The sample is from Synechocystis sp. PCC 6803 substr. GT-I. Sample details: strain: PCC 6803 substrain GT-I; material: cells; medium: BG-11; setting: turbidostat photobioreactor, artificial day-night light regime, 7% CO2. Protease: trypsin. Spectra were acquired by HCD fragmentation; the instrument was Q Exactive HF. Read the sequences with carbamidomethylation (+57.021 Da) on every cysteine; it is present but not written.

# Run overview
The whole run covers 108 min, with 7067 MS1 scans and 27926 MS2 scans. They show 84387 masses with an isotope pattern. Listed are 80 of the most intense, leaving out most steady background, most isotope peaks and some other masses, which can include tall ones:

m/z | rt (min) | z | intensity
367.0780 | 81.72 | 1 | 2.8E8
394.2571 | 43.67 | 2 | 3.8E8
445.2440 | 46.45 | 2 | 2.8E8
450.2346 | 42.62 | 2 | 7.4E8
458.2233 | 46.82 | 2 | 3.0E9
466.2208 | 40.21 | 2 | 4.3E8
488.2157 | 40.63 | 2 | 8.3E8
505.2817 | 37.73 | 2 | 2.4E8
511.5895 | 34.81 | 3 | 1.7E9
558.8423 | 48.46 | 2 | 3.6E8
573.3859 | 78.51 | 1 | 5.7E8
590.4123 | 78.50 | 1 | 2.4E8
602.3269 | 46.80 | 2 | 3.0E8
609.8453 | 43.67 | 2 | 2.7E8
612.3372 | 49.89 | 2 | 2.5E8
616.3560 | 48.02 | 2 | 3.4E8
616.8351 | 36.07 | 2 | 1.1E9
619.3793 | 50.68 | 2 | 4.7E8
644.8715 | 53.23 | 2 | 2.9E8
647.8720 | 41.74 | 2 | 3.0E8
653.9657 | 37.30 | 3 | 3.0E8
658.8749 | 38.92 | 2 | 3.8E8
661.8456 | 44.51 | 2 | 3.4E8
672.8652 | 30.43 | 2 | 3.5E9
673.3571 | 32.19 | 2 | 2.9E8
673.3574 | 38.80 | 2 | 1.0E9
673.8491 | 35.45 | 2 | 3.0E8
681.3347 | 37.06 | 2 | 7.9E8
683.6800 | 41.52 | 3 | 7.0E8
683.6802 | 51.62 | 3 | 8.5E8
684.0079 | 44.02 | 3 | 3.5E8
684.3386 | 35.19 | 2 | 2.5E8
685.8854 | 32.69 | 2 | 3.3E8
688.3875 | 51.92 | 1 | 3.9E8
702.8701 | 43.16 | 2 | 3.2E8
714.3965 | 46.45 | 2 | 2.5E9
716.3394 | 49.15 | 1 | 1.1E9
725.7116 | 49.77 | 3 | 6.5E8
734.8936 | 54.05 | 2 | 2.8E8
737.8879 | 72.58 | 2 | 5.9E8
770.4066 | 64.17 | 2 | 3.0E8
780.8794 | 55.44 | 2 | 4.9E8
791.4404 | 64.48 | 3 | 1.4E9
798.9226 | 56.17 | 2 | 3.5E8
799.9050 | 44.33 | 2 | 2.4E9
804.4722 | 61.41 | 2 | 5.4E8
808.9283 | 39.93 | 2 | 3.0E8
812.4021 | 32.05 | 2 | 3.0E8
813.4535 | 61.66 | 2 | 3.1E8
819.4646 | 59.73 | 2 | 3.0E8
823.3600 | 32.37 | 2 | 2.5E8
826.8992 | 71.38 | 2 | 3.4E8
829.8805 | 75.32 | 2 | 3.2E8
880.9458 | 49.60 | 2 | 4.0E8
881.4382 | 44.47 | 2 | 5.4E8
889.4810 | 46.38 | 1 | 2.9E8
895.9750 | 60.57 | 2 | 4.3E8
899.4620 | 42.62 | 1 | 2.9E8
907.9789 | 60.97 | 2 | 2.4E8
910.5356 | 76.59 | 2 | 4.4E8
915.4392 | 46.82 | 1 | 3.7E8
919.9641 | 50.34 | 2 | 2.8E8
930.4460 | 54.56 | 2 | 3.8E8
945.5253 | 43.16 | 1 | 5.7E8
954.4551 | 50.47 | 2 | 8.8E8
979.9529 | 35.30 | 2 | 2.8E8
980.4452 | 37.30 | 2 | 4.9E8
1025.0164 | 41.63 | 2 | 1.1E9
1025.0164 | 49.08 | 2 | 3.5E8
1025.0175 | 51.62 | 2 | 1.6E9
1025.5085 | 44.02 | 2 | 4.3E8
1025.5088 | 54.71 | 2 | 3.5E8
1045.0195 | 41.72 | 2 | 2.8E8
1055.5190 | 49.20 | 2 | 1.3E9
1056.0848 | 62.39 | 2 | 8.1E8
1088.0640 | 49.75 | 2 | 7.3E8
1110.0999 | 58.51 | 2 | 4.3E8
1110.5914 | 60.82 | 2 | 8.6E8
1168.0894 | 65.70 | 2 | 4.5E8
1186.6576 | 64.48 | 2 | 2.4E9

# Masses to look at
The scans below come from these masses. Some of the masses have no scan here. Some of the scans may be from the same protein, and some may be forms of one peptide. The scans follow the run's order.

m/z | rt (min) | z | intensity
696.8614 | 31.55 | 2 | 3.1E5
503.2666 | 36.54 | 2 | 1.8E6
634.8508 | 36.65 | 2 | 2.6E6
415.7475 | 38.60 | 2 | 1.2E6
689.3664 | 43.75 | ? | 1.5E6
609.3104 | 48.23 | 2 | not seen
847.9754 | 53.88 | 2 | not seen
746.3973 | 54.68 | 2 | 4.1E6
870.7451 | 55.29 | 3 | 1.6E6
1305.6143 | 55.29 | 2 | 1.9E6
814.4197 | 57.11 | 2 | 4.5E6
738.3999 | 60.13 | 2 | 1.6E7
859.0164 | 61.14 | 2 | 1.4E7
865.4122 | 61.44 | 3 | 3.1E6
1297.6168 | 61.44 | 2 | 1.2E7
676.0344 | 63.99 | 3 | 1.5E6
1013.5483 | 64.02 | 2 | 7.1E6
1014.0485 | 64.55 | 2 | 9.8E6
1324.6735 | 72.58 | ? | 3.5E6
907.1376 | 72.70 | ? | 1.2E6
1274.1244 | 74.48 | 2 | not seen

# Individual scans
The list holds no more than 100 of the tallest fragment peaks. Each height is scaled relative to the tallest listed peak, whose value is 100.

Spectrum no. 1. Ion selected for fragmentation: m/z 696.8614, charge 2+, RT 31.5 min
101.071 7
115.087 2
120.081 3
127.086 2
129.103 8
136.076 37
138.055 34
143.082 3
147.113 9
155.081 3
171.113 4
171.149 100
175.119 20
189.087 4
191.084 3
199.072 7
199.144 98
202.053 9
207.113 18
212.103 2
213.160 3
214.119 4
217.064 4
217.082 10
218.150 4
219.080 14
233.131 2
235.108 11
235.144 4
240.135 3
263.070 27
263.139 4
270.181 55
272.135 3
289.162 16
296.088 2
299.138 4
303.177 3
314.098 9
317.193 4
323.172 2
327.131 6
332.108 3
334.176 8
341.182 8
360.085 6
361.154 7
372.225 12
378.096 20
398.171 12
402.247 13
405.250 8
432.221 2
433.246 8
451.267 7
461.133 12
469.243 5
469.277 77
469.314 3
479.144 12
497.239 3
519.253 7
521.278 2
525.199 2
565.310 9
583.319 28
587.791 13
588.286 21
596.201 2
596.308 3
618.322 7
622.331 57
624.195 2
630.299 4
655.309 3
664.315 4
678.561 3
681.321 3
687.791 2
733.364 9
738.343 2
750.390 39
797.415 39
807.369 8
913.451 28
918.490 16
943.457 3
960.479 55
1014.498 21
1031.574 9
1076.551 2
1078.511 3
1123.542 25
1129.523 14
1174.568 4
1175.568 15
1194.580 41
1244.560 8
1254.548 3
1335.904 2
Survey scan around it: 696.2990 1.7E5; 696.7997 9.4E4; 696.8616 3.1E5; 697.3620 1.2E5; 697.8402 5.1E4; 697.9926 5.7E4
Sequence: VVAYYVDNPPQK
Est. probability: 0.99
Also possible: none
Fragment annotation: 171.15 (a2) | 199.14 (b2) | 469.28 (y4) | 960.48 (y8) | 270.18 (b3) | 1194.58 (y10) | 797.42 (y7) | 136.08 (immonium Y) | 583.32 (y5) | 1123.54 (y9) | 207.11 (internal AY-CO) | 398.17 (internal AYY) | 372.23 (y3) | 235.11 (internal AY) | 147.11 (y1) | 405.25 (a4) | 334.18 (internal VAY) | 433.25 (b4) | 129.10 (y1-H2O) | 451.27 (y4-H2O) | 101.07 (immonium Q) | 327.13 (internal YY) | 263.14 (internal YV) | 235.14 (internal YV-CO) | 299.14 (internal YY-CO) | 171.11 (internal VA) | 497.24 (internal VAYY) | 943.46 (y8-NH3) | 681.32 (y6-NH3) | 596.31 (b5) | 323.17 (internal PPQ) | 212.10 (internal NP)

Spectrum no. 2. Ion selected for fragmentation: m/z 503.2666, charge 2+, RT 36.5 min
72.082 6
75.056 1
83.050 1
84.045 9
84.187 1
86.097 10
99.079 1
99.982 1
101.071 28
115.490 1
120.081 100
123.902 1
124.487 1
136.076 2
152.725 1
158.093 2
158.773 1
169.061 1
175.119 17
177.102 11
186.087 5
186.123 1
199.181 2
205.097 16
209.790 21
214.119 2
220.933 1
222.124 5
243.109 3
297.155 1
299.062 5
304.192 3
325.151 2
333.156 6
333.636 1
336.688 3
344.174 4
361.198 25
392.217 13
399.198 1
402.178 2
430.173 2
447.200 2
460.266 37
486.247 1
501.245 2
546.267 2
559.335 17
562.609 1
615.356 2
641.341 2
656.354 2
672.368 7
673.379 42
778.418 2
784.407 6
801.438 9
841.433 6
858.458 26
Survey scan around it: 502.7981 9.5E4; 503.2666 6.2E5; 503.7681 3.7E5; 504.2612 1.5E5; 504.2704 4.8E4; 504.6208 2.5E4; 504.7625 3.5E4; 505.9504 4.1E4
Sequence: FGQNVVWR
Est. probability: 0.99
Also possible: none
Fragment annotation: 120.08 (immonium F) | 673.38 (y5) | 460.27 (y3) | 101.07 (immonium Q) | 858.46 (y7) | 361.20 (y2) | 559.34 (y4) | 175.12 (y1) | 205.10 (b2) | 177.10 (a2) | 84.05 (immonium Q-NH3) | 801.44 (y6) | 784.41 (y6-NH3) | 841.43 (y7-NH3) | 72.08 (immonium V) | 333.16 (b3) | 186.09 (internal GQ) | 344.17 (y2-NH3) | 243.11 (internal QN) | 158.09 (y1-NH3) | 430.17 (b4-NH3) | 656.35 (y5-NH3) | 447.20 (b4) | 214.12 (internal NV) | 546.27 (b5) | 399.20 (internal GQNV) | 186.12 (internal NV-CO)

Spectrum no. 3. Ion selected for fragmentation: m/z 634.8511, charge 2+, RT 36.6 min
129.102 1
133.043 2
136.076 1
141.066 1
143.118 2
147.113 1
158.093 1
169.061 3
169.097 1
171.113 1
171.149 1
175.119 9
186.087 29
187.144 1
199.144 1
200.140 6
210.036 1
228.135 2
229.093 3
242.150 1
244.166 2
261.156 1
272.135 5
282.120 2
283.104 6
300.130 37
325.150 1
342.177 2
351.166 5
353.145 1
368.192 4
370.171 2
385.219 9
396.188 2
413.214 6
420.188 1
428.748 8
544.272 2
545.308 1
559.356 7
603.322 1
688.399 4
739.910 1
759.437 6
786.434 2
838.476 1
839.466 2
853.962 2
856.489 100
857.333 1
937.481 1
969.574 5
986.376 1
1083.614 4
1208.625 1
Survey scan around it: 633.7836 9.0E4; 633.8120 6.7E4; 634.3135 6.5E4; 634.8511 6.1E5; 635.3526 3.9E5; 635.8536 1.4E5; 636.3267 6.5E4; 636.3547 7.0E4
Sequence: ANNLPAEGTLIR
Est. probability: 0.99
Also possible: none
Fragment annotation: 856.49 (y8) | 300.13 (b3) | 186.09 (b2) | 175.12 (y1) | 385.22 (a4) | 428.75 (y8++) | 559.36 (y5) | 759.44 (y7) | 283.10 (b3-NH3) | 200.14 (internal NL-CO) | 413.21 (b4) | 969.57 (y9) | 272.14 (a3) | 1083.61 (y10) | 688.40 (y6) | 229.09 (internal NN) | 169.06 (b2-NH3) | 228.14 (internal NL) | 396.19 (b4-NH3) | 839.47 (y8-NH3) | 342.18 (internal NNL) | 282.12 (b3-H2O) | 169.10 (internal PA) | 838.48 (y8-H2O) | 158.09 (a2)

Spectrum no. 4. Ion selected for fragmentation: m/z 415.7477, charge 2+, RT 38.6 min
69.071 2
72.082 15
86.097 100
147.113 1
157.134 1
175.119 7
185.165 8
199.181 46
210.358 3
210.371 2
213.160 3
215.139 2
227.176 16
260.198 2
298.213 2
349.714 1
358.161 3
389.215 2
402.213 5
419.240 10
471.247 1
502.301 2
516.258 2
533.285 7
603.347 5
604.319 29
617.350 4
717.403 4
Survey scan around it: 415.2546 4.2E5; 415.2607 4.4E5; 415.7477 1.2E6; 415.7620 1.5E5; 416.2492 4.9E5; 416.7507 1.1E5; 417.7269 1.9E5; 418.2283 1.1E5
Sequence: ILANPFR
Est. probability: 0.99
Also possible: none
Fragment annotation: 86.10 (immonium L/I) | 199.18 (a2) | 604.32 (y5) | 227.18 (b2) | 419.24 (y3) | 175.12 (y1) | 533.29 (y4) | 402.21 (y3-NH3) | 717.40 (y6) | 516.26 (y4-NH3) | 298.21 (b3)

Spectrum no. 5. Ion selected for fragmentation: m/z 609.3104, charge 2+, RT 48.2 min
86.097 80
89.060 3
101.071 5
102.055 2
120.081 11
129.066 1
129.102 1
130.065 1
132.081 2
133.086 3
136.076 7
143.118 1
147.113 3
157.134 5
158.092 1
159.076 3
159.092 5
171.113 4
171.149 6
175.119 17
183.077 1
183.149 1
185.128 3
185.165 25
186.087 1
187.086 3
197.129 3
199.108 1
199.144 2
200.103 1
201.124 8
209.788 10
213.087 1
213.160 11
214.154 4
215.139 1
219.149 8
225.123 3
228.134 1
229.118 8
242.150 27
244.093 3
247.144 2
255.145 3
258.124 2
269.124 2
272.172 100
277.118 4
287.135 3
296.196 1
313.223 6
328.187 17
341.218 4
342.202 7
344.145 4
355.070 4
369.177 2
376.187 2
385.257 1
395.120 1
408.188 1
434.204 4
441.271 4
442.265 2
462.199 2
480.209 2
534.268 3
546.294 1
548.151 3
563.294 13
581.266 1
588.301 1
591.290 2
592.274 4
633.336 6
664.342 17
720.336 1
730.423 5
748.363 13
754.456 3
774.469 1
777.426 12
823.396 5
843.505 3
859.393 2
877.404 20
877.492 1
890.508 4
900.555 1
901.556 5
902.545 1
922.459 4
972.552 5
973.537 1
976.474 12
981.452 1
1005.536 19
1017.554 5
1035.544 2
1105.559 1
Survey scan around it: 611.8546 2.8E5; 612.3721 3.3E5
Sequence: AGIVEDVFDPR
Est. probability: 0.99
Also possible: none
Fragment annotation: 272.17 (y2) | 86.10 (immonium L/I) | 242.15 (b3) | 185.17 (internal IV-CO) | 877.40 (y7) | 175.12 (y1) | 748.36 (y6) | 976.47 (y8) | 120.08 (immonium F) | 213.16 (internal IV) | 229.12 (internal VE) | 219.15 (internal VF-CO) | 201.12 (internal VE-CO) | 342.20 (internal IVE) | 633.34 (y5) | 313.22 (a4) | 101.07 (a2) | 344.15 (internal VED) | 214.15 (a3) | 341.22 (b4) | 171.11 (internal GI) | 534.27 (y4) | 255.15 (y2-NH3) | 247.14 (internal VF) | 859.39 (y7-H2O) | 102.06 (immonium E) | 158.09 (y1-NH3) | 213.09 (internal DP) | 129.07 (b2) | 143.12 (internal GI-CO)

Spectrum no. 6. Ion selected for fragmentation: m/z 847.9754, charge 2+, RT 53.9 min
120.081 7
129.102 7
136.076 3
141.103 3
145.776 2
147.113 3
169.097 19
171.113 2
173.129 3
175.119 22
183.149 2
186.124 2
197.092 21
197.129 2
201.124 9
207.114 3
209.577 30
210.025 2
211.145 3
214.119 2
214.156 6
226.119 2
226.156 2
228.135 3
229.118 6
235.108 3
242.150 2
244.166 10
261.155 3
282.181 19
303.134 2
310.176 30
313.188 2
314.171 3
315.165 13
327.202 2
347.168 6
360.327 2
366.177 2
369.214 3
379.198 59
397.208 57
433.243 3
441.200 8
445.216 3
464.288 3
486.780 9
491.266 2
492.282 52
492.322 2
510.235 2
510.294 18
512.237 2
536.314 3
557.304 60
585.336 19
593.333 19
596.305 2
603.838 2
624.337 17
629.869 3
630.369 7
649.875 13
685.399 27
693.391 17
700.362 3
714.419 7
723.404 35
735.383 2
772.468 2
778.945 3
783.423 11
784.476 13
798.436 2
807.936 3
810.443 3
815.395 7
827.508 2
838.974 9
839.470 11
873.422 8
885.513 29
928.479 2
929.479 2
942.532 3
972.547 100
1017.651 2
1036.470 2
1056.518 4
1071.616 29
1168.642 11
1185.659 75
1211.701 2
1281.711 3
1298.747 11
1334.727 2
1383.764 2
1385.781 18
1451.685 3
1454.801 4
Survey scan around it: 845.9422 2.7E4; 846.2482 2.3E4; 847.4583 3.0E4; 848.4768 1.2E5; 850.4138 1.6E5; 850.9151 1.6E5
Sequence: QIANGGVLDLPAITANK
Est. probability: 0.50
Also possible: none
Fragment annotation: 315.17 (y3-NH3) | 839.47 (p-NH3++) | 838.97 (p-H2O++) | 714.42 (y7) | 129.10 (y1-H2O) | 214.16 (a2) | 942.53 (y9) | 147.11 (y1) | 261.16 (y2) | 433.24 (y4) | 1211.70 (y12) | 313.19 (b3) | 242.15 (b2) | 827.51 (y8)

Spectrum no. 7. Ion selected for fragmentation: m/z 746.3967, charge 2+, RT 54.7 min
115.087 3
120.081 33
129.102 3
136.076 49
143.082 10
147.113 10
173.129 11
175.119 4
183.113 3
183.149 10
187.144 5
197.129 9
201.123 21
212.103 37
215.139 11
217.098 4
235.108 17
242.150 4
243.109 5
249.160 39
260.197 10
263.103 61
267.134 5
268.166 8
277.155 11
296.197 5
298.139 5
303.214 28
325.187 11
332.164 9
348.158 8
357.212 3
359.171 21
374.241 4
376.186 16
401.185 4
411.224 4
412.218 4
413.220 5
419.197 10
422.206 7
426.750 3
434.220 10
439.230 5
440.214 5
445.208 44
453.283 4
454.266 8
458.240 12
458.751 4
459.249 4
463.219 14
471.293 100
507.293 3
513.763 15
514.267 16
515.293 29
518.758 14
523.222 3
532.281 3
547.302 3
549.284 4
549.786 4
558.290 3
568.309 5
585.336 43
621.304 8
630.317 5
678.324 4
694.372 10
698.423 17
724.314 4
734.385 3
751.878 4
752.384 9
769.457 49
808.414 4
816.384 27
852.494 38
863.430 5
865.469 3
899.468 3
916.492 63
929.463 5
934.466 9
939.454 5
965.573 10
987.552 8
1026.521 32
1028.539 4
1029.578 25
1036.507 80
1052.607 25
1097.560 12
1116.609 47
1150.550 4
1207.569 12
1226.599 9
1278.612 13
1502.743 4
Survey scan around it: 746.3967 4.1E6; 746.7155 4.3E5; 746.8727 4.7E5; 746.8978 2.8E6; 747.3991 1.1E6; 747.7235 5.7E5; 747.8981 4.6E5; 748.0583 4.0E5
Sequence: FDISIM(ox)ALNPNLK
Est. probability: 0.99
Also possible: none
Fragment annotation: 471.29 (y4) | 916.49 (y8) | 263.10 (b2) | 769.46 (y7) | 1116.61 (y10) | 445.21 (b4-H2O) | 585.34 (y5) | 852.49 (y8-CH4SO) | 212.10 (internal NP) | 120.08 (immonium F) | 515.29 (y9++) | 1052.61 (y10-CH4SO) | 1029.58 (y9) | 201.12 (internal IS) | 235.11 (a2) | 698.42 (y6) | 376.19 (b3) | 463.22 (b4) | 325.19 (internal LNP) | 173.13 (internal IS-CO) | 260.20 (y2) | 147.11 (y1) | 419.20 (internal SIM(ox)A) | 965.57 (y9-CH4SO) | 332.16 (internal IM(ox)A) | 348.16 (internal SIM(ox)) | 454.27 (y4-NH3) | 568.31 (y5-NH3) | 439.23 (internal LNPN) | 459.25 (y8++ M+1) | 458.75 (y8++) | 374.24 (y3) | 453.28 (y4-H2O) | 426.75 (y8-CH4SO++) | 558.29 (b5-H2O) | 899.47 (y8-NH3) | 183.11 (internal IS-H2O) | 129.10 (y1-H2O) | 357.21 (y3-NH3)
Probably mixed in: LTAGNPMNFLGMAR, charge 2, m/z 746.87; its peaks: 175.12 (y1) | 215.14 (b2) | 434.22 (y4) | 547.30 (y5) | 694.37 (y6) | 808.41 (y7) | 939.45 (y8) | 1036.51 (y9) | 1150.55 (y10) | 1207.57 (y11) | 1278.61 (y12)

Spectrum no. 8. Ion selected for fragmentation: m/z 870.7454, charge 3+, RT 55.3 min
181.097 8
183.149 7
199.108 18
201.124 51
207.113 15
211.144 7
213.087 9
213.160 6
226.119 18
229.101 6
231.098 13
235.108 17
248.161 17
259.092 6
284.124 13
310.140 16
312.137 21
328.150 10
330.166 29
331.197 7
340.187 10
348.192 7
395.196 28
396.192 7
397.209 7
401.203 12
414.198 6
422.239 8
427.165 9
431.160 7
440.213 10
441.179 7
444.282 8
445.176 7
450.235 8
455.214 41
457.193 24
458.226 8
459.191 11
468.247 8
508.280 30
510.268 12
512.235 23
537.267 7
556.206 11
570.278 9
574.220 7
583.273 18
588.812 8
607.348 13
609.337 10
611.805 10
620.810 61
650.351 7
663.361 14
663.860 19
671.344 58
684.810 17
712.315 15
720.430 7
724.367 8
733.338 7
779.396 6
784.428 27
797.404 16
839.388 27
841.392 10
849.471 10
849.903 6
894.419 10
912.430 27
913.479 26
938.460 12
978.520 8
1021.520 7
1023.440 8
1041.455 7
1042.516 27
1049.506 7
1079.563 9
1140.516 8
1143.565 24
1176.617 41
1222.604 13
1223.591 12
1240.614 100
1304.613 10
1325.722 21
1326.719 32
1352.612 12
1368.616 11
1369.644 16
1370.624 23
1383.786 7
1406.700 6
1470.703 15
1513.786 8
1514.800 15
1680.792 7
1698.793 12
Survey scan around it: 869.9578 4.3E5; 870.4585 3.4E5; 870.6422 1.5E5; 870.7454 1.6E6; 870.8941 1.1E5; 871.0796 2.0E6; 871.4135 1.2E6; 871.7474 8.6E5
Sequence: SIEAGPLEDPMTEPTEEIYLM(ox)TK
Est. probability: 0.99
Also possible: none
Fragment annotation: 1240.61 (y10) | 620.81 (y10++) | 671.34 (y5) | 201.12 (b2) | 1176.62 (y10-CH4SO) | 455.21 (internal PLED) | 508.28 (y4) | 330.17 (b3) | 395.20 (y3) | 784.43 (y6) | 1042.52 (y8) | 912.43 (b9) | 457.19 (internal EPTE) | 1143.57 (y9) | 1370.62 (b13) | 199.11 (internal PT) | 226.12 (internal AGP) | 248.16 (y2) | 797.40 (b8) | 310.14 (internal TEP-H2O) | 1369.64 (y11) | 1470.70 (y12) | 1222.60 (y10-H2O) | 231.10 (internal TE) | 607.35 (y5-CH4SO) | 1223.59 (y10-NH3) | 1352.61 (b13-H2O) | 1698.79 (y14) | 401.20 (b4) | 459.19 (internal PMTE) | 340.19 (internal PLE) | 894.42 (b9-H2O) | 328.15 (internal TEP) | 841.39 (y14-NH3++) | 611.81 (y10-H2O++) | 849.47 (y7-CH4SO) | 440.21 (b5-H2O) | 213.09 (internal DP) | 1079.56 (y9-CH4SO) | 570.28 (internal PTEEI) | 444.28 (y4-CH4SO) | 588.81 (y10-CH4SO++) | 978.52 (y8-CH4SO) | 1140.52 (b11) | 458.23 (b5) | 181.10 (internal PT-H2O) | 720.43 (y6-CH4SO) | 1680.79 (y14-H2O) | 733.34 (internal PTEEIY) | 331.20 (y3-CH4SO) | 183.15 (internal PL-CO) | 537.27 (b6-H2O) | 211.14 (internal PL) | 650.35 (b7-H2O) | 445.18 (internal DPMT) | 397.21 (internal GPLE) | 229.10 (internal PM) | 779.40 (b8-H2O) | 1406.70 (y12-CH4SO) | 849.90 (y14++) | 259.09 (internal EE)

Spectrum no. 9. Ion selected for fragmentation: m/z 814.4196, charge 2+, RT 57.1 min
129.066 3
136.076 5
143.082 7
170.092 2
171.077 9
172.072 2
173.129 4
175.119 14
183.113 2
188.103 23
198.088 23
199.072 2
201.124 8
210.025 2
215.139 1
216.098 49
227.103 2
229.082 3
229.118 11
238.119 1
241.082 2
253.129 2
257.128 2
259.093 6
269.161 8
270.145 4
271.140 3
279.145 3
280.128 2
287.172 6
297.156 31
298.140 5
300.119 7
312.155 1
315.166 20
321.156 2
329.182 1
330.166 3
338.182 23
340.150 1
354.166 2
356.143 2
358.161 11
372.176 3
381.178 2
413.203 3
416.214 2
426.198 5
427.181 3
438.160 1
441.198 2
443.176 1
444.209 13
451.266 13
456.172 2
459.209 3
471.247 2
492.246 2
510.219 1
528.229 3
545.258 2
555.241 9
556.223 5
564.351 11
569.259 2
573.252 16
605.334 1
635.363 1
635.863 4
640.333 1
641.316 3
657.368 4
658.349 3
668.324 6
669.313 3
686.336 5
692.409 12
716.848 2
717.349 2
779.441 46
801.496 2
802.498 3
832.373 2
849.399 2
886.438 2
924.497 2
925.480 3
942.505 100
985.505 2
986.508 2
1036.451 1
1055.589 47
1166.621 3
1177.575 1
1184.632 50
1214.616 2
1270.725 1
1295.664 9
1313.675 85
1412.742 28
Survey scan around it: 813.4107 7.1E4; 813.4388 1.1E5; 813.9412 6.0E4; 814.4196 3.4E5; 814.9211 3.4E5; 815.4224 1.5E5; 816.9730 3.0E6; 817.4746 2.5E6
Sequence: NTVEEIYSQLIYR
Est. probability: 0.99
Also possible: none
Fragment annotation: 942.51 (y7) | 1313.68 (y10) | 1184.63 (y9) | 216.10 (b2) | 1055.59 (y8) | 779.44 (y6) | 297.16 (b3-H2O) | 1412.74 (y11) | 188.10 (a2) | 198.09 (b2-H2O) | 338.18 (y2) | 315.17 (b3) | 573.25 (b5) | 175.12 (y1) | 451.27 (y3) | 444.21 (b4) | 692.41 (y5) | 358.16 (internal VEE) | 229.12 (internal VE) | 564.35 (y4) | 1295.66 (y10-H2O) | 555.24 (b5-H2O) | 201.12 (internal TV) | 259.09 (internal EE) | 287.17 (a3) | 668.32 (b6-H2O) | 298.14 (b3-NH3) | 136.08 (immonium Y) | 686.34 (b6) | 426.20 (b4-H2O) | 556.22 (b5-NH3) | 173.13 (internal TV-CO) | 427.18 (b4-NH3) | 372.18 (internal EEI) | 1166.62 (y9-H2O) | 330.17 (internal TVE) | 925.48 (y7-NH3) | 669.31 (b6-NH3) | 459.21 (internal TVEE) | 471.25 (internal VEEI) | 545.26 (a5) | 199.07 (b2-NH3) | 492.25 (internal IYSQ) | 321.16 (y2-NH3) | 183.11 (internal TV-H2O) | 924.50 (y7-H2O) | 354.17 (internal EEI-H2O) | 416.21 (a4) | 832.37 (b7-NH3) | 849.40 (b7) | 241.08 (internal EE-H2O) | 1177.58 (b10) | 312.16 (internal TVE-H2O) | 329.18 (internal SQL) | 340.15 (internal VEE-H2O)

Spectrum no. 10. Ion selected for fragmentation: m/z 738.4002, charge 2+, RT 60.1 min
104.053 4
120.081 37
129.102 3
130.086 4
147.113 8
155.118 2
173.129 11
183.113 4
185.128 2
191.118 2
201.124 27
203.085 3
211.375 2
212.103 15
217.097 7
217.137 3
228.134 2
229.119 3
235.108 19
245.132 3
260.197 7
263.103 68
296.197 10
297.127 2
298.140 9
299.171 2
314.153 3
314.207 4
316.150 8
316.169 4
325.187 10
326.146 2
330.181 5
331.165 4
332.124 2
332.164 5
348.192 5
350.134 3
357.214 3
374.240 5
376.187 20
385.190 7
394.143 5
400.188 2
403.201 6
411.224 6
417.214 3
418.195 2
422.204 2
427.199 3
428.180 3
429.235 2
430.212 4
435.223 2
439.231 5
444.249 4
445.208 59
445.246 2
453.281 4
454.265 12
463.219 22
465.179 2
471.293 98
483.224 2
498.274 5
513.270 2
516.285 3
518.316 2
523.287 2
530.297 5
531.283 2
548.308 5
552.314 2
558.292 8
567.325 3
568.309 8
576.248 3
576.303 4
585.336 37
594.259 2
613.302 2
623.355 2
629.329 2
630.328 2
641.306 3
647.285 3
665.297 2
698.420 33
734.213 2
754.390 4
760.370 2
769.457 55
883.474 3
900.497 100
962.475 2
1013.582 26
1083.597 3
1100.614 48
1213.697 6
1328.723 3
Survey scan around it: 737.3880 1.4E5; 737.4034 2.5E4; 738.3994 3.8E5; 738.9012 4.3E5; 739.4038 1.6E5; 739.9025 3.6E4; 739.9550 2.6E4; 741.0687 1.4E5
Against scan 7, the neutral mass is about 15.99 Da lighter. The peaks in common include scan 7's b4, y1, y2, y3, y4, y5, y6 and y7. Shifted by that mass: scan 7's y8 to 900.50, y9 to 1013.58, y10 to 1100.61.
Sequence: FDISIMALNPNLK
Est. probability: 0.99
Also possible: none
Fragment annotation: 900.50 (y8) | 471.29 (y4) | 263.10 (b2) | 445.21 (b4-H2O) | 769.46 (y7) | 1100.61 (y10) | 585.34 (y5) | 120.08 (immonium F) | 698.42 (y6) | 201.12 (internal IS) | 1013.58 (y9) | 463.22 (b4) | 376.19 (b3) | 235.11 (a2) | 212.10 (internal NP) | 454.27 (y4-NH3) | 173.13 (internal IS-CO) | 325.19 (internal LNP) | 296.20 (internal ISI-H2O) | 298.14 (internal DIS-H2O) | 147.11 (y1) | 558.29 (b5-H2O) | 568.31 (y5-NH3) | 316.15 (internal DIS) | 260.20 (y2) | 1213.70 (y11) | 403.20 (internal SIMA) | 439.23 (internal LNPN) | 374.24 (y3) | 548.31 (a5) | 348.19 (a3) | 332.16 (internal SIM) | 183.11 (internal IS-H2O) | 430.21 (internal MALN) | 130.09 (y1-NH3) | 316.17 (internal IMA) | 314.21 (internal ISI) | 453.28 (y4-H2O) | 576.30 (b5) | 104.05 (immonium M) | 203.09 (internal MA) | 314.15 (internal SIM-H2O) | 357.21 (y3-NH3) | 883.47 (y8-NH3) | 245.13 (internal IM) | 229.12 (internal DI) | 1328.72 (y12) | 217.14 (internal IM-CO) | 129.10 (y1-H2O) | 299.17 (internal ALN) | 228.13 (internal LN) | 445.25 (internal ISIM) | 435.22 (a4) | 429.24 (internal DISI) | 185.13 (internal AL) | 760.37 (b7-H2O) | 326.15 (internal NPN)

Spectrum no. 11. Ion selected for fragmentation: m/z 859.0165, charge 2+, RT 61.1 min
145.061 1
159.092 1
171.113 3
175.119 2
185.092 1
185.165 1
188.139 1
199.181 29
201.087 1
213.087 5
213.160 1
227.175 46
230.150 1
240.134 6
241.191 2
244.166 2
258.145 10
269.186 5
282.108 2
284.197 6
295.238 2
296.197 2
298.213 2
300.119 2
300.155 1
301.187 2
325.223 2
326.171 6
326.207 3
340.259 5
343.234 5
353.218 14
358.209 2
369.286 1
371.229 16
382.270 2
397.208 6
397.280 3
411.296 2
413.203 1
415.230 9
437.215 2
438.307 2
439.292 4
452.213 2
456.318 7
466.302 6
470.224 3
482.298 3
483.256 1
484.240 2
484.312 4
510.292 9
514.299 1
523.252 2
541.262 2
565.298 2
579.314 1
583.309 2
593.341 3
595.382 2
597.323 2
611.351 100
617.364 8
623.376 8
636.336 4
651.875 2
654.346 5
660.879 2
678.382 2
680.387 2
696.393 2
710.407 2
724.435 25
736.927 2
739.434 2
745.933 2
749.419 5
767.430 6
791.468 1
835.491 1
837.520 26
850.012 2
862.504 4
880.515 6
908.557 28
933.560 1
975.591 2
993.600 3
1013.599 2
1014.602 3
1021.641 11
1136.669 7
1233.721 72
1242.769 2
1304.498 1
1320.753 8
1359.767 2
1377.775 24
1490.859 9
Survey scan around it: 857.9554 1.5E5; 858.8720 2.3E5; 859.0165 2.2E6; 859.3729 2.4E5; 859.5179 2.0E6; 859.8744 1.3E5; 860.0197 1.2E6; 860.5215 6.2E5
Sequence: ILLGSPDLALIPVGGGPK
Est. probability: 0.99
Also possible: none
Fragment annotation: 611.35 (y7) | 1233.72 (y13) | 227.18 (b2) | 199.18 (a2) | 908.56 (y10) | 837.52 (y9) | 724.44 (y8) | 1377.78 (y15) | 371.23 (internal LLGS) | 1021.64 (y11) | 258.15 (internal LGS) | 510.29 (internal PDLAL) | 415.23 (y5) | 1490.86 (y16) | 623.38 (internal PDLALI) | 1320.75 (y14) | 617.36 (y13++) | 456.32 (a5) | 1136.67 (y12) | 240.13 (internal LGS-H2O) | 397.21 (internal PDLA) | 326.17 (internal PDL) | 880.52 (b9) | 466.30 (b5-H2O) | 284.20 (internal LLG) | 213.09 (internal PD) | 340.26 (b3) | 484.31 (b5) | 862.50 (b9-H2O) | 171.11 (internal LG) | 397.28 (b4) | 993.60 (b10) | 651.88 (y14-H2O++) | 358.21 (y4) | 680.39 (y15-H2O++) | 736.93 (y16-H2O++) | 1359.77 (y15-H2O) | 745.93 (y16++) | 282.11 (internal SPD-H2O) | 696.39 (b7) | 411.30 (internal LALI) | 301.19 (y3) | 975.59 (b10-H2O) | 244.17 (y2) | 660.88 (y14++) | 850.01 (p-H2O++) | 678.38 (b7-H2O) | 298.21 (internal LAL) | 300.12 (internal SPD) | 369.29 (a4) | 791.47 (b8-H2O) | 300.16 (internal DLA) | 514.30 (y6) | 185.09 (internal SP) | 145.06 (internal GS) | 413.20 (internal SPDL)

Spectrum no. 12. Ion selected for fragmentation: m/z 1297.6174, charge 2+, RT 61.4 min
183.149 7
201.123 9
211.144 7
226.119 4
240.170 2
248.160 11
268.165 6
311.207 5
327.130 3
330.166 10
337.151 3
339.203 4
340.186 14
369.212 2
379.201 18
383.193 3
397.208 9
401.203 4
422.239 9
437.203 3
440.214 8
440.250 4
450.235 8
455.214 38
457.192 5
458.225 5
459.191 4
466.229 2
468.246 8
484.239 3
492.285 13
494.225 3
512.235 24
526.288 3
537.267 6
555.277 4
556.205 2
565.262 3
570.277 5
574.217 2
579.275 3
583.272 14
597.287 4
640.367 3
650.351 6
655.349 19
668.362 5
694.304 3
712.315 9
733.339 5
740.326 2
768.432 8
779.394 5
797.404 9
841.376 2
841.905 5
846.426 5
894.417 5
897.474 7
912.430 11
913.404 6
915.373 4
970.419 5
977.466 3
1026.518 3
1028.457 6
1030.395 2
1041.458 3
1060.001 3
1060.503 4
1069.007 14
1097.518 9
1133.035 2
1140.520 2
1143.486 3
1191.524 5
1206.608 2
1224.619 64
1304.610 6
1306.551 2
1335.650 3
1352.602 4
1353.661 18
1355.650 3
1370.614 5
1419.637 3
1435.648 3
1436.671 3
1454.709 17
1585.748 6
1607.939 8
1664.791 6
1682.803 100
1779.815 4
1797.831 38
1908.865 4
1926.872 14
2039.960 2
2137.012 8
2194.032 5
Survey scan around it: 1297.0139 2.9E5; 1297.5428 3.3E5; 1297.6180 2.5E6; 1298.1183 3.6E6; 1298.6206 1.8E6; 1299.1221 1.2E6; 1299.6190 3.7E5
Relative to scan 8, this peptide measures about 15.99 Da lighter. The peaks in common include scan 8's b3, b4, b5, b8, b9, b11, b13 and y2. Shifted by that mass: scan 8's y3 to 379.20, y4 to 492.29, y5 to 655.35, y6 to 768.43, y8 to 1026.52.
Sequence: SIEAGPLEDPMTEPTEEIYLMTK
Est. probability: 0.99
Also possible: none
Fragment annotation: 1682.80 (y14) | 1224.62 (y10) | 1797.83 (y15) | 455.21 (internal PLED) | 655.35 (y5) | 379.20 (y3) | 1353.66 (y11) | 1454.71 (y12) | 1926.87 (y16) | 1069.01 (y18++) | 340.19 (internal PLE) | 492.29 (y4) | 912.43 (b9) | 248.16 (y2) | 330.17 (b3) | 201.12 (b2) | 797.40 (b8) | 397.21 (internal GPLE) | 1097.52 (y19++) | 768.43 (y6) | 2137.01 (y18) | 440.21 (b5-H2O) | 183.15 (internal PL-CO) | 897.47 (y7) | 211.14 (internal PL) | 1585.75 (y13) | 1664.79 (y14-H2O) | 268.17 (internal GPL) | 537.27 (b6-H2O) | 650.35 (b7-H2O) | 779.39 (b8-H2O) | 458.23 (b5) | 894.42 (b9-H2O) | 668.36 (b7) | 733.34 (internal PTEEIY) | 2194.03 (y19) | 457.19 (internal EPTE) | 570.28 (internal PTEEI) | 841.91 (y14++) | 1370.61 (b13) | 339.20 (internal AGPL) | 1060.50 (y18-NH3++) | 459.19 (internal PMTE) | 401.20 (b4) | 1908.87 (y16-H2O) | 555.28 (b6) | 1352.60 (b13-H2O) | 226.12 (internal AGP) | 1779.82 (y15-H2O) | 640.37 (a7) | 1026.52 (y8) | 1335.65 (y11-H2O) | 383.19 (b4-H2O) | 1060.00 (y18-H2O++) | 1140.52 (b11) | 1206.61 (y10-H2O) | 2039.96 (y17) | 1133.04 (y20++)

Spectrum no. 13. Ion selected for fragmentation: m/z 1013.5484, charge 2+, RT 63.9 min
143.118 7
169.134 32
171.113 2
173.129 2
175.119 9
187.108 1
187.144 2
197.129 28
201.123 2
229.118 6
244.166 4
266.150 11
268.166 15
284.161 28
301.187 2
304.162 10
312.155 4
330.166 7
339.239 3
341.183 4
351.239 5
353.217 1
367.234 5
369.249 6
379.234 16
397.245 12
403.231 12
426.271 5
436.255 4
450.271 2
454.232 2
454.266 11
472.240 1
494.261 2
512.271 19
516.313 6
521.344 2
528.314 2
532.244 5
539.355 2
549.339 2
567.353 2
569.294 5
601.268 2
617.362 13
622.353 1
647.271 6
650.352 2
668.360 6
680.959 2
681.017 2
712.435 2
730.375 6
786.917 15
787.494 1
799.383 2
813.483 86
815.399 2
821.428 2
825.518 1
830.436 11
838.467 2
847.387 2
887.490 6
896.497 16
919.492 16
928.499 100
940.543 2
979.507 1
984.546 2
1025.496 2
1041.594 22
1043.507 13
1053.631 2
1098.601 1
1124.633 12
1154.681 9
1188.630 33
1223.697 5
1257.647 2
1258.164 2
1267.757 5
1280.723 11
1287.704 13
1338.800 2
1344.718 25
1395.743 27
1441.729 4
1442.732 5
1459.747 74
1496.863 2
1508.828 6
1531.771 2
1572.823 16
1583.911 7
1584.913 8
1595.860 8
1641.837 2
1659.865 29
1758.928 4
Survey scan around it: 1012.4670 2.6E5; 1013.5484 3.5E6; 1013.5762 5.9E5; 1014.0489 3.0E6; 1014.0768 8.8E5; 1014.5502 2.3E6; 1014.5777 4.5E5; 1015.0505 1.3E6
Sequence: GIPVSLN(deam)GVM(ox)LDPVTLVER
Est. probability: 0.99
Also possible: none
Fragment annotation: 813.48 (y7) | 1459.75 (y13) | 1188.63 (y10) | 169.13 (internal PV-CO) | 1659.87 (y15) | 197.13 (internal PV) | 284.16 (internal PVS) | 1395.74 (y13-CH4SO) | 1344.72 (y12) | 1041.59 (y9) | 512.27 (internal PVSLN(deam)) | 919.49 (y17-H2O++) | 1572.82 (y14) | 268.17 (b3) | 786.92 (y14++) | 617.36 (y5) | 1287.70 (y11) | 397.25 (internal IPVS) | 1124.63 (y10-CH4SO) | 403.23 (y3) | 454.27 (b5) | 266.15 (internal PVS-H2O) | 1280.72 (y12-CH4SO) | 830.44 (y15++) | 304.16 (y2) | 175.12 (y1) | 1595.86 (y15-CH4SO) | 143.12 (a2) | 1508.83 (y14-CH4SO) | 516.31 (y4) | 730.38 (y13++) | 229.12 (internal LN(deam)) | 569.29 (internal PVSLN(deam)G) | 367.23 (b4) | 1442.73 (y13-NH3) | 1223.70 (y11-CH4SO) | 426.27 (a5) | 1758.93 (y16) | 1441.73 (y13-H2O) | 436.26 (b5-H2O) | 312.16 (internal DPV) | 339.24 (a4) | 539.36 (a6) | 549.34 (b6-H2O) | 567.35 (b6) | 201.12 (internal SL) | 838.47 (b9) | 171.11 (b2) | 173.13 (internal SL-CO) | 187.11 (internal VS)

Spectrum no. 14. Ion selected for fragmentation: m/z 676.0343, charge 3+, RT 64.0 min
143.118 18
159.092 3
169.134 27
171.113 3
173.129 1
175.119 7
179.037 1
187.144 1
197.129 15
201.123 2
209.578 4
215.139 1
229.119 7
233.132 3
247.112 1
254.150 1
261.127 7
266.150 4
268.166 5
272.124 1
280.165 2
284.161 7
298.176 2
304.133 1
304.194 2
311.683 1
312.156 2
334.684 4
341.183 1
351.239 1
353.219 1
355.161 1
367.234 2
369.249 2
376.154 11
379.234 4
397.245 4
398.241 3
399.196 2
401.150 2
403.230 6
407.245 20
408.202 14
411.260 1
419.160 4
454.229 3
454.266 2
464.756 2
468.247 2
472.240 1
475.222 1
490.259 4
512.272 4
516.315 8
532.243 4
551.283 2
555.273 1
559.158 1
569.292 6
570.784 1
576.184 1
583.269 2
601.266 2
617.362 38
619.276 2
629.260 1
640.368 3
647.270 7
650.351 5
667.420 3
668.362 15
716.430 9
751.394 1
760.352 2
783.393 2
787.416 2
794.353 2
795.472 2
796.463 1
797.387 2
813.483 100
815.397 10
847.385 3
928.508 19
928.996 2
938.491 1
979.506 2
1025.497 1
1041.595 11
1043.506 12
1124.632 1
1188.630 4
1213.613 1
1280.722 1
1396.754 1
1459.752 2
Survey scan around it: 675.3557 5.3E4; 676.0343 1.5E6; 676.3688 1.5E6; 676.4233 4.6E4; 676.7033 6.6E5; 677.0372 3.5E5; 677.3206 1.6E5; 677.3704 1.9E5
The same neutral mass as scan 13, at another charge and at about the same time. Recurring here: scan 13's y1, y3, y4, y5, y7, y9, y10 and y13.
Sequence: GIPVSLN(deam)GVM(ox)LDPVTLVER
Est. probability: 0.95
Also possible: none
Fragment annotation: 813.48 (y7) | 617.36 (y5) | 169.13 (internal PV-CO) | 407.25 (y7++) | 928.51 (y8) | 143.12 (a2) | 197.13 (internal PV) | 1041.60 (y9) | 376.15 (internal M(ox)LD) | 716.43 (y6) | 516.32 (y4) | 175.12 (y1) | 261.13 (internal M(ox)L) | 284.16 (internal PVS) | 229.12 (internal LN(deam)) | 403.23 (y3) | 569.29 (internal PVSLN(deam)G) | 268.17 (b3) | 512.27 (internal PVSLN(deam)) | 266.15 (internal PVS-H2O) | 419.16 (internal N(deam)GVM(ox)) | 1188.63 (y10) | 397.25 (internal IPVS) | 398.24 (y7-H2O++) | 171.11 (b2) | 233.13 (internal M(ox)L-CO) | 298.18 (internal PVT) | 201.12 (internal SL) | 454.27 (b5) | 1459.75 (y13) | 312.16 (internal DPV) | 367.23 (b4) | 280.17 (internal PVT-H2O) | 464.76 (y8++) | 795.47 (y7-H2O) | 1124.63 (y10-CH4SO) | 475.22 (internal VM(ox)LD) | 272.12 (internal N(deam)GV) | 796.46 (y7-NH3) | 187.14 (internal TL-CO) | 247.11 (internal VM(ox)) | 173.13 (internal SL-CO) | 1213.61 (b12) | 1280.72 (y12-CH4SO) | 215.14 (internal TL) | 411.26 (internal PVTL) | 304.13 (internal GVM(ox))

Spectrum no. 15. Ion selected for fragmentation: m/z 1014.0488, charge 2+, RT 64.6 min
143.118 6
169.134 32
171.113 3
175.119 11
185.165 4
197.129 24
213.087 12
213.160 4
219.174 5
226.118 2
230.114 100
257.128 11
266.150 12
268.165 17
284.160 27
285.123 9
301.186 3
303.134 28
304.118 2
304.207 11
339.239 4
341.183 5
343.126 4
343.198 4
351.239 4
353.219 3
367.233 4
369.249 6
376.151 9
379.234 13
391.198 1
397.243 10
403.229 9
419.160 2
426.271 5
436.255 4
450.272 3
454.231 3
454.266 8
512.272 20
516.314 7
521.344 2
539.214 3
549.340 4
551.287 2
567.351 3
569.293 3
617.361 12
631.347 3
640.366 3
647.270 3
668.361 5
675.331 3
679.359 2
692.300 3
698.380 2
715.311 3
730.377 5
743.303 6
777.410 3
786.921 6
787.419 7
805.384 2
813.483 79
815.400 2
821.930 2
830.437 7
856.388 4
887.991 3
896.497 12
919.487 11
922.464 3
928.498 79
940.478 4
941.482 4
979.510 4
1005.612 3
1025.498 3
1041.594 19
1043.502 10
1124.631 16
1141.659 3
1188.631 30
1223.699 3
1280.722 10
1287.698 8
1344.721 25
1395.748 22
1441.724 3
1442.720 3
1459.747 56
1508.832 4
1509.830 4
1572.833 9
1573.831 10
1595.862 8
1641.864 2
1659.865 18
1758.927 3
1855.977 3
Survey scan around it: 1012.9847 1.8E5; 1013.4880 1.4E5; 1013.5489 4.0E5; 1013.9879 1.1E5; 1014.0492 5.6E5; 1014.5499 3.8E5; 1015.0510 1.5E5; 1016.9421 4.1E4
Sequence: GIPVSLN(deam)GVM(ox)LDPVTLVER via the M+1 peak
Est. probability: 0.90
Also possible: none
Fragment annotation: 813.48 (y7) | 1459.75 (y13) | 169.13 (internal PV-CO) | 1188.63 (y10) | 284.16 (internal PVS) | 1344.72 (y12) | 197.13 (internal PV) | 1395.75 (y13-CH4SO) | 512.27 (internal PVSLN(deam)) | 1041.59 (y9) | 1659.87 (y15) | 268.17 (b3) | 1124.63 (y10-CH4SO) | 213.09 (internal DP) | 266.15 (internal PVS-H2O) | 617.36 (y5) | 175.12 (y1) | 919.49 (y17-H2O++) | 1280.72 (y12-CH4SO) | 397.24 (internal IPVS) | 1573.83 (y14 M+1) | 376.15 (internal M(ox)LD) | 1572.83 (y14) | 403.23 (y3) | 1287.70 (y11) | 1595.86 (y15-CH4SO) | 454.27 (b5) | 516.31 (y4) | 787.42 (y14++ M+1) | 830.44 (y15++) | 786.92 (y14++) | 143.12 (a2) | 730.38 (y13++) | 426.27 (a5) | 213.16 (internal LV) | 185.17 (internal LV-CO) | 1509.83 (y14-CH4SO M+1) | 1508.83 (y14-CH4SO) | 367.23 (b4) | 549.34 (b6-H2O) | 339.24 (a4) | 436.26 (b5-H2O) | 171.11 (b2) | 569.29 (internal PVSLN(deam)G) | 1442.72 (y13-NH3) | 567.35 (b6) | 1441.72 (y13-H2O) | 1223.70 (y11-CH4SO) | 1855.98 (y17) | 1758.93 (y16) | 1641.86 (y15-H2O) | 419.16 (internal N(deam)GVM(ox)) | 698.38 (y13-CH4SO++)

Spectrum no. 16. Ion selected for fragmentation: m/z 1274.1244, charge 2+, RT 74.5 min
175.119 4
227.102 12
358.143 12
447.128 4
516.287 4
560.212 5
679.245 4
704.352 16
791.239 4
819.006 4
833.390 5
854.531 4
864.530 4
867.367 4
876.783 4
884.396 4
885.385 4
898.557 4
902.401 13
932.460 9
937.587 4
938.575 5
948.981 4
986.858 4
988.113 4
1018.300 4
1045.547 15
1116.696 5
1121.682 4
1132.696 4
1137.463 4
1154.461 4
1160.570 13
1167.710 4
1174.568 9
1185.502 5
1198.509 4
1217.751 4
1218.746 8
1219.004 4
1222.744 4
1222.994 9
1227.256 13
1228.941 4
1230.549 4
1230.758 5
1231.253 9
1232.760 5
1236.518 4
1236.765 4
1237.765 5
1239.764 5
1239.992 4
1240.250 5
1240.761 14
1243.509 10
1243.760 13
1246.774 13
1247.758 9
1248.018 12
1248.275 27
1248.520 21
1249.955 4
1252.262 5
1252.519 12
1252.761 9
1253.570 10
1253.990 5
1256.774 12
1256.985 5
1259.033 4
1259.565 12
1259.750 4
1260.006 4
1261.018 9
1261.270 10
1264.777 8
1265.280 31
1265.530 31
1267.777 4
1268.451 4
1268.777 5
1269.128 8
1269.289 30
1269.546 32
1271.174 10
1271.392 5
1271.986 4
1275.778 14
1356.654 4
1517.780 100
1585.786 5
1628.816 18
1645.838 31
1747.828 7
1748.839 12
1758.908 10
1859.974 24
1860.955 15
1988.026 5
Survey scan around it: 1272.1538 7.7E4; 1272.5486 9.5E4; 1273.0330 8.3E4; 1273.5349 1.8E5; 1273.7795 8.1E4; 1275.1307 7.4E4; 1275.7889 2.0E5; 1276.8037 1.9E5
Sequence: GNCDLQTLQPFLDLVEGMNVQR
Est. probability: 0.99
Also possible: none
Fragment annotation: 1517.78 (y13) | 1645.84 (y14) | 1859.97 (y16) | 1628.82 (y14-NH3) | 704.35 (y6) | 1045.55 (y9) | 1160.57 (y10) | 902.40 (b8) | 1758.91 (y15) | 932.46 (y8) | 833.39 (y7) | 1988.03 (y17) | 560.21 (b5) | 447.13 (b4) | 175.12 (y1) | 516.29 (y4) | 885.39 (b8-NH3) | 884.40 (b8-H2O)

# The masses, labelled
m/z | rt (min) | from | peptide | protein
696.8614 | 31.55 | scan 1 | VVAYYVDNPPQK | Sll0456 protein (Q55184)
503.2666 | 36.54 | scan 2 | FGQNVVWR | Slr2005 protein (P73222)
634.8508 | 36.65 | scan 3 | ANNLPAEGTLIR | Slr2005 protein (P73222)
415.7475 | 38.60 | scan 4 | ILANPFR | Slr2005 protein (P73222)
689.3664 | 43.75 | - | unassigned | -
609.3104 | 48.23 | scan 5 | AGIVEDVFDPR | surE
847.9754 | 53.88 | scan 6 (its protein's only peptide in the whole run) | QIANGGVLDLPAITANK (uncertain) | pxcA, if the peptide is right (rests on one peptide)
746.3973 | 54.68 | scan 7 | FDISIM(ox)ALNPNLK | argG
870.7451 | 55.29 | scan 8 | SIEAGPLEDPMTEPTEEIYLM(ox)TK | argG
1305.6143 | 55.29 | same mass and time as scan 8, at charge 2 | SIEAGPLEDPMTEPTEEIYLM(ox)TK | argG
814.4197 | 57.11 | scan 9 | NTVEEIYSQLIYR | argG
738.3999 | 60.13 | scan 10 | FDISIMALNPNLK | argG
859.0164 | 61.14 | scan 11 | ILLGSPDLALIPVGGGPK | Slr2005 protein (P73222)
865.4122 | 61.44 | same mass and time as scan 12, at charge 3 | SIEAGPLEDPMTEPTEEIYLMTK | argG
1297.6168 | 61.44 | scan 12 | SIEAGPLEDPMTEPTEEIYLMTK | argG
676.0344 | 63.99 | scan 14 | GIPVSLN(deam)GVM(ox)LDPVTLVER | argG
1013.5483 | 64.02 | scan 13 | GIPVSLN(deam)GVM(ox)LDPVTLVER | argG
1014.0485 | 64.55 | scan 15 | GIPVSLN(deam)GVM(ox)LDPVTLVER via the M+1 peak | argG
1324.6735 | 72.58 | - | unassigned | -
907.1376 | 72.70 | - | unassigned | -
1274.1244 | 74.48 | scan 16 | GNCDLQTLQPFLDLVEGMNVQR | Slr2005 protein (P73222)

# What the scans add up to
- Scans 2, 3, 4, 11 and 16: 5 peptides of Slr2005 protein (slr2005, P73222). These scans cover residues 56-62, 130-137, 161-178, 210-231 and 241-252 of its 261 residues.
- Scans 7, 8, 9, 10, 12, 13, 14 and 15: 4 peptides of Argininosuccinate synthase (argG, P77973). These scans cover residues 130-142, 186-208, 227-245 and 303-315 of its 400 residues.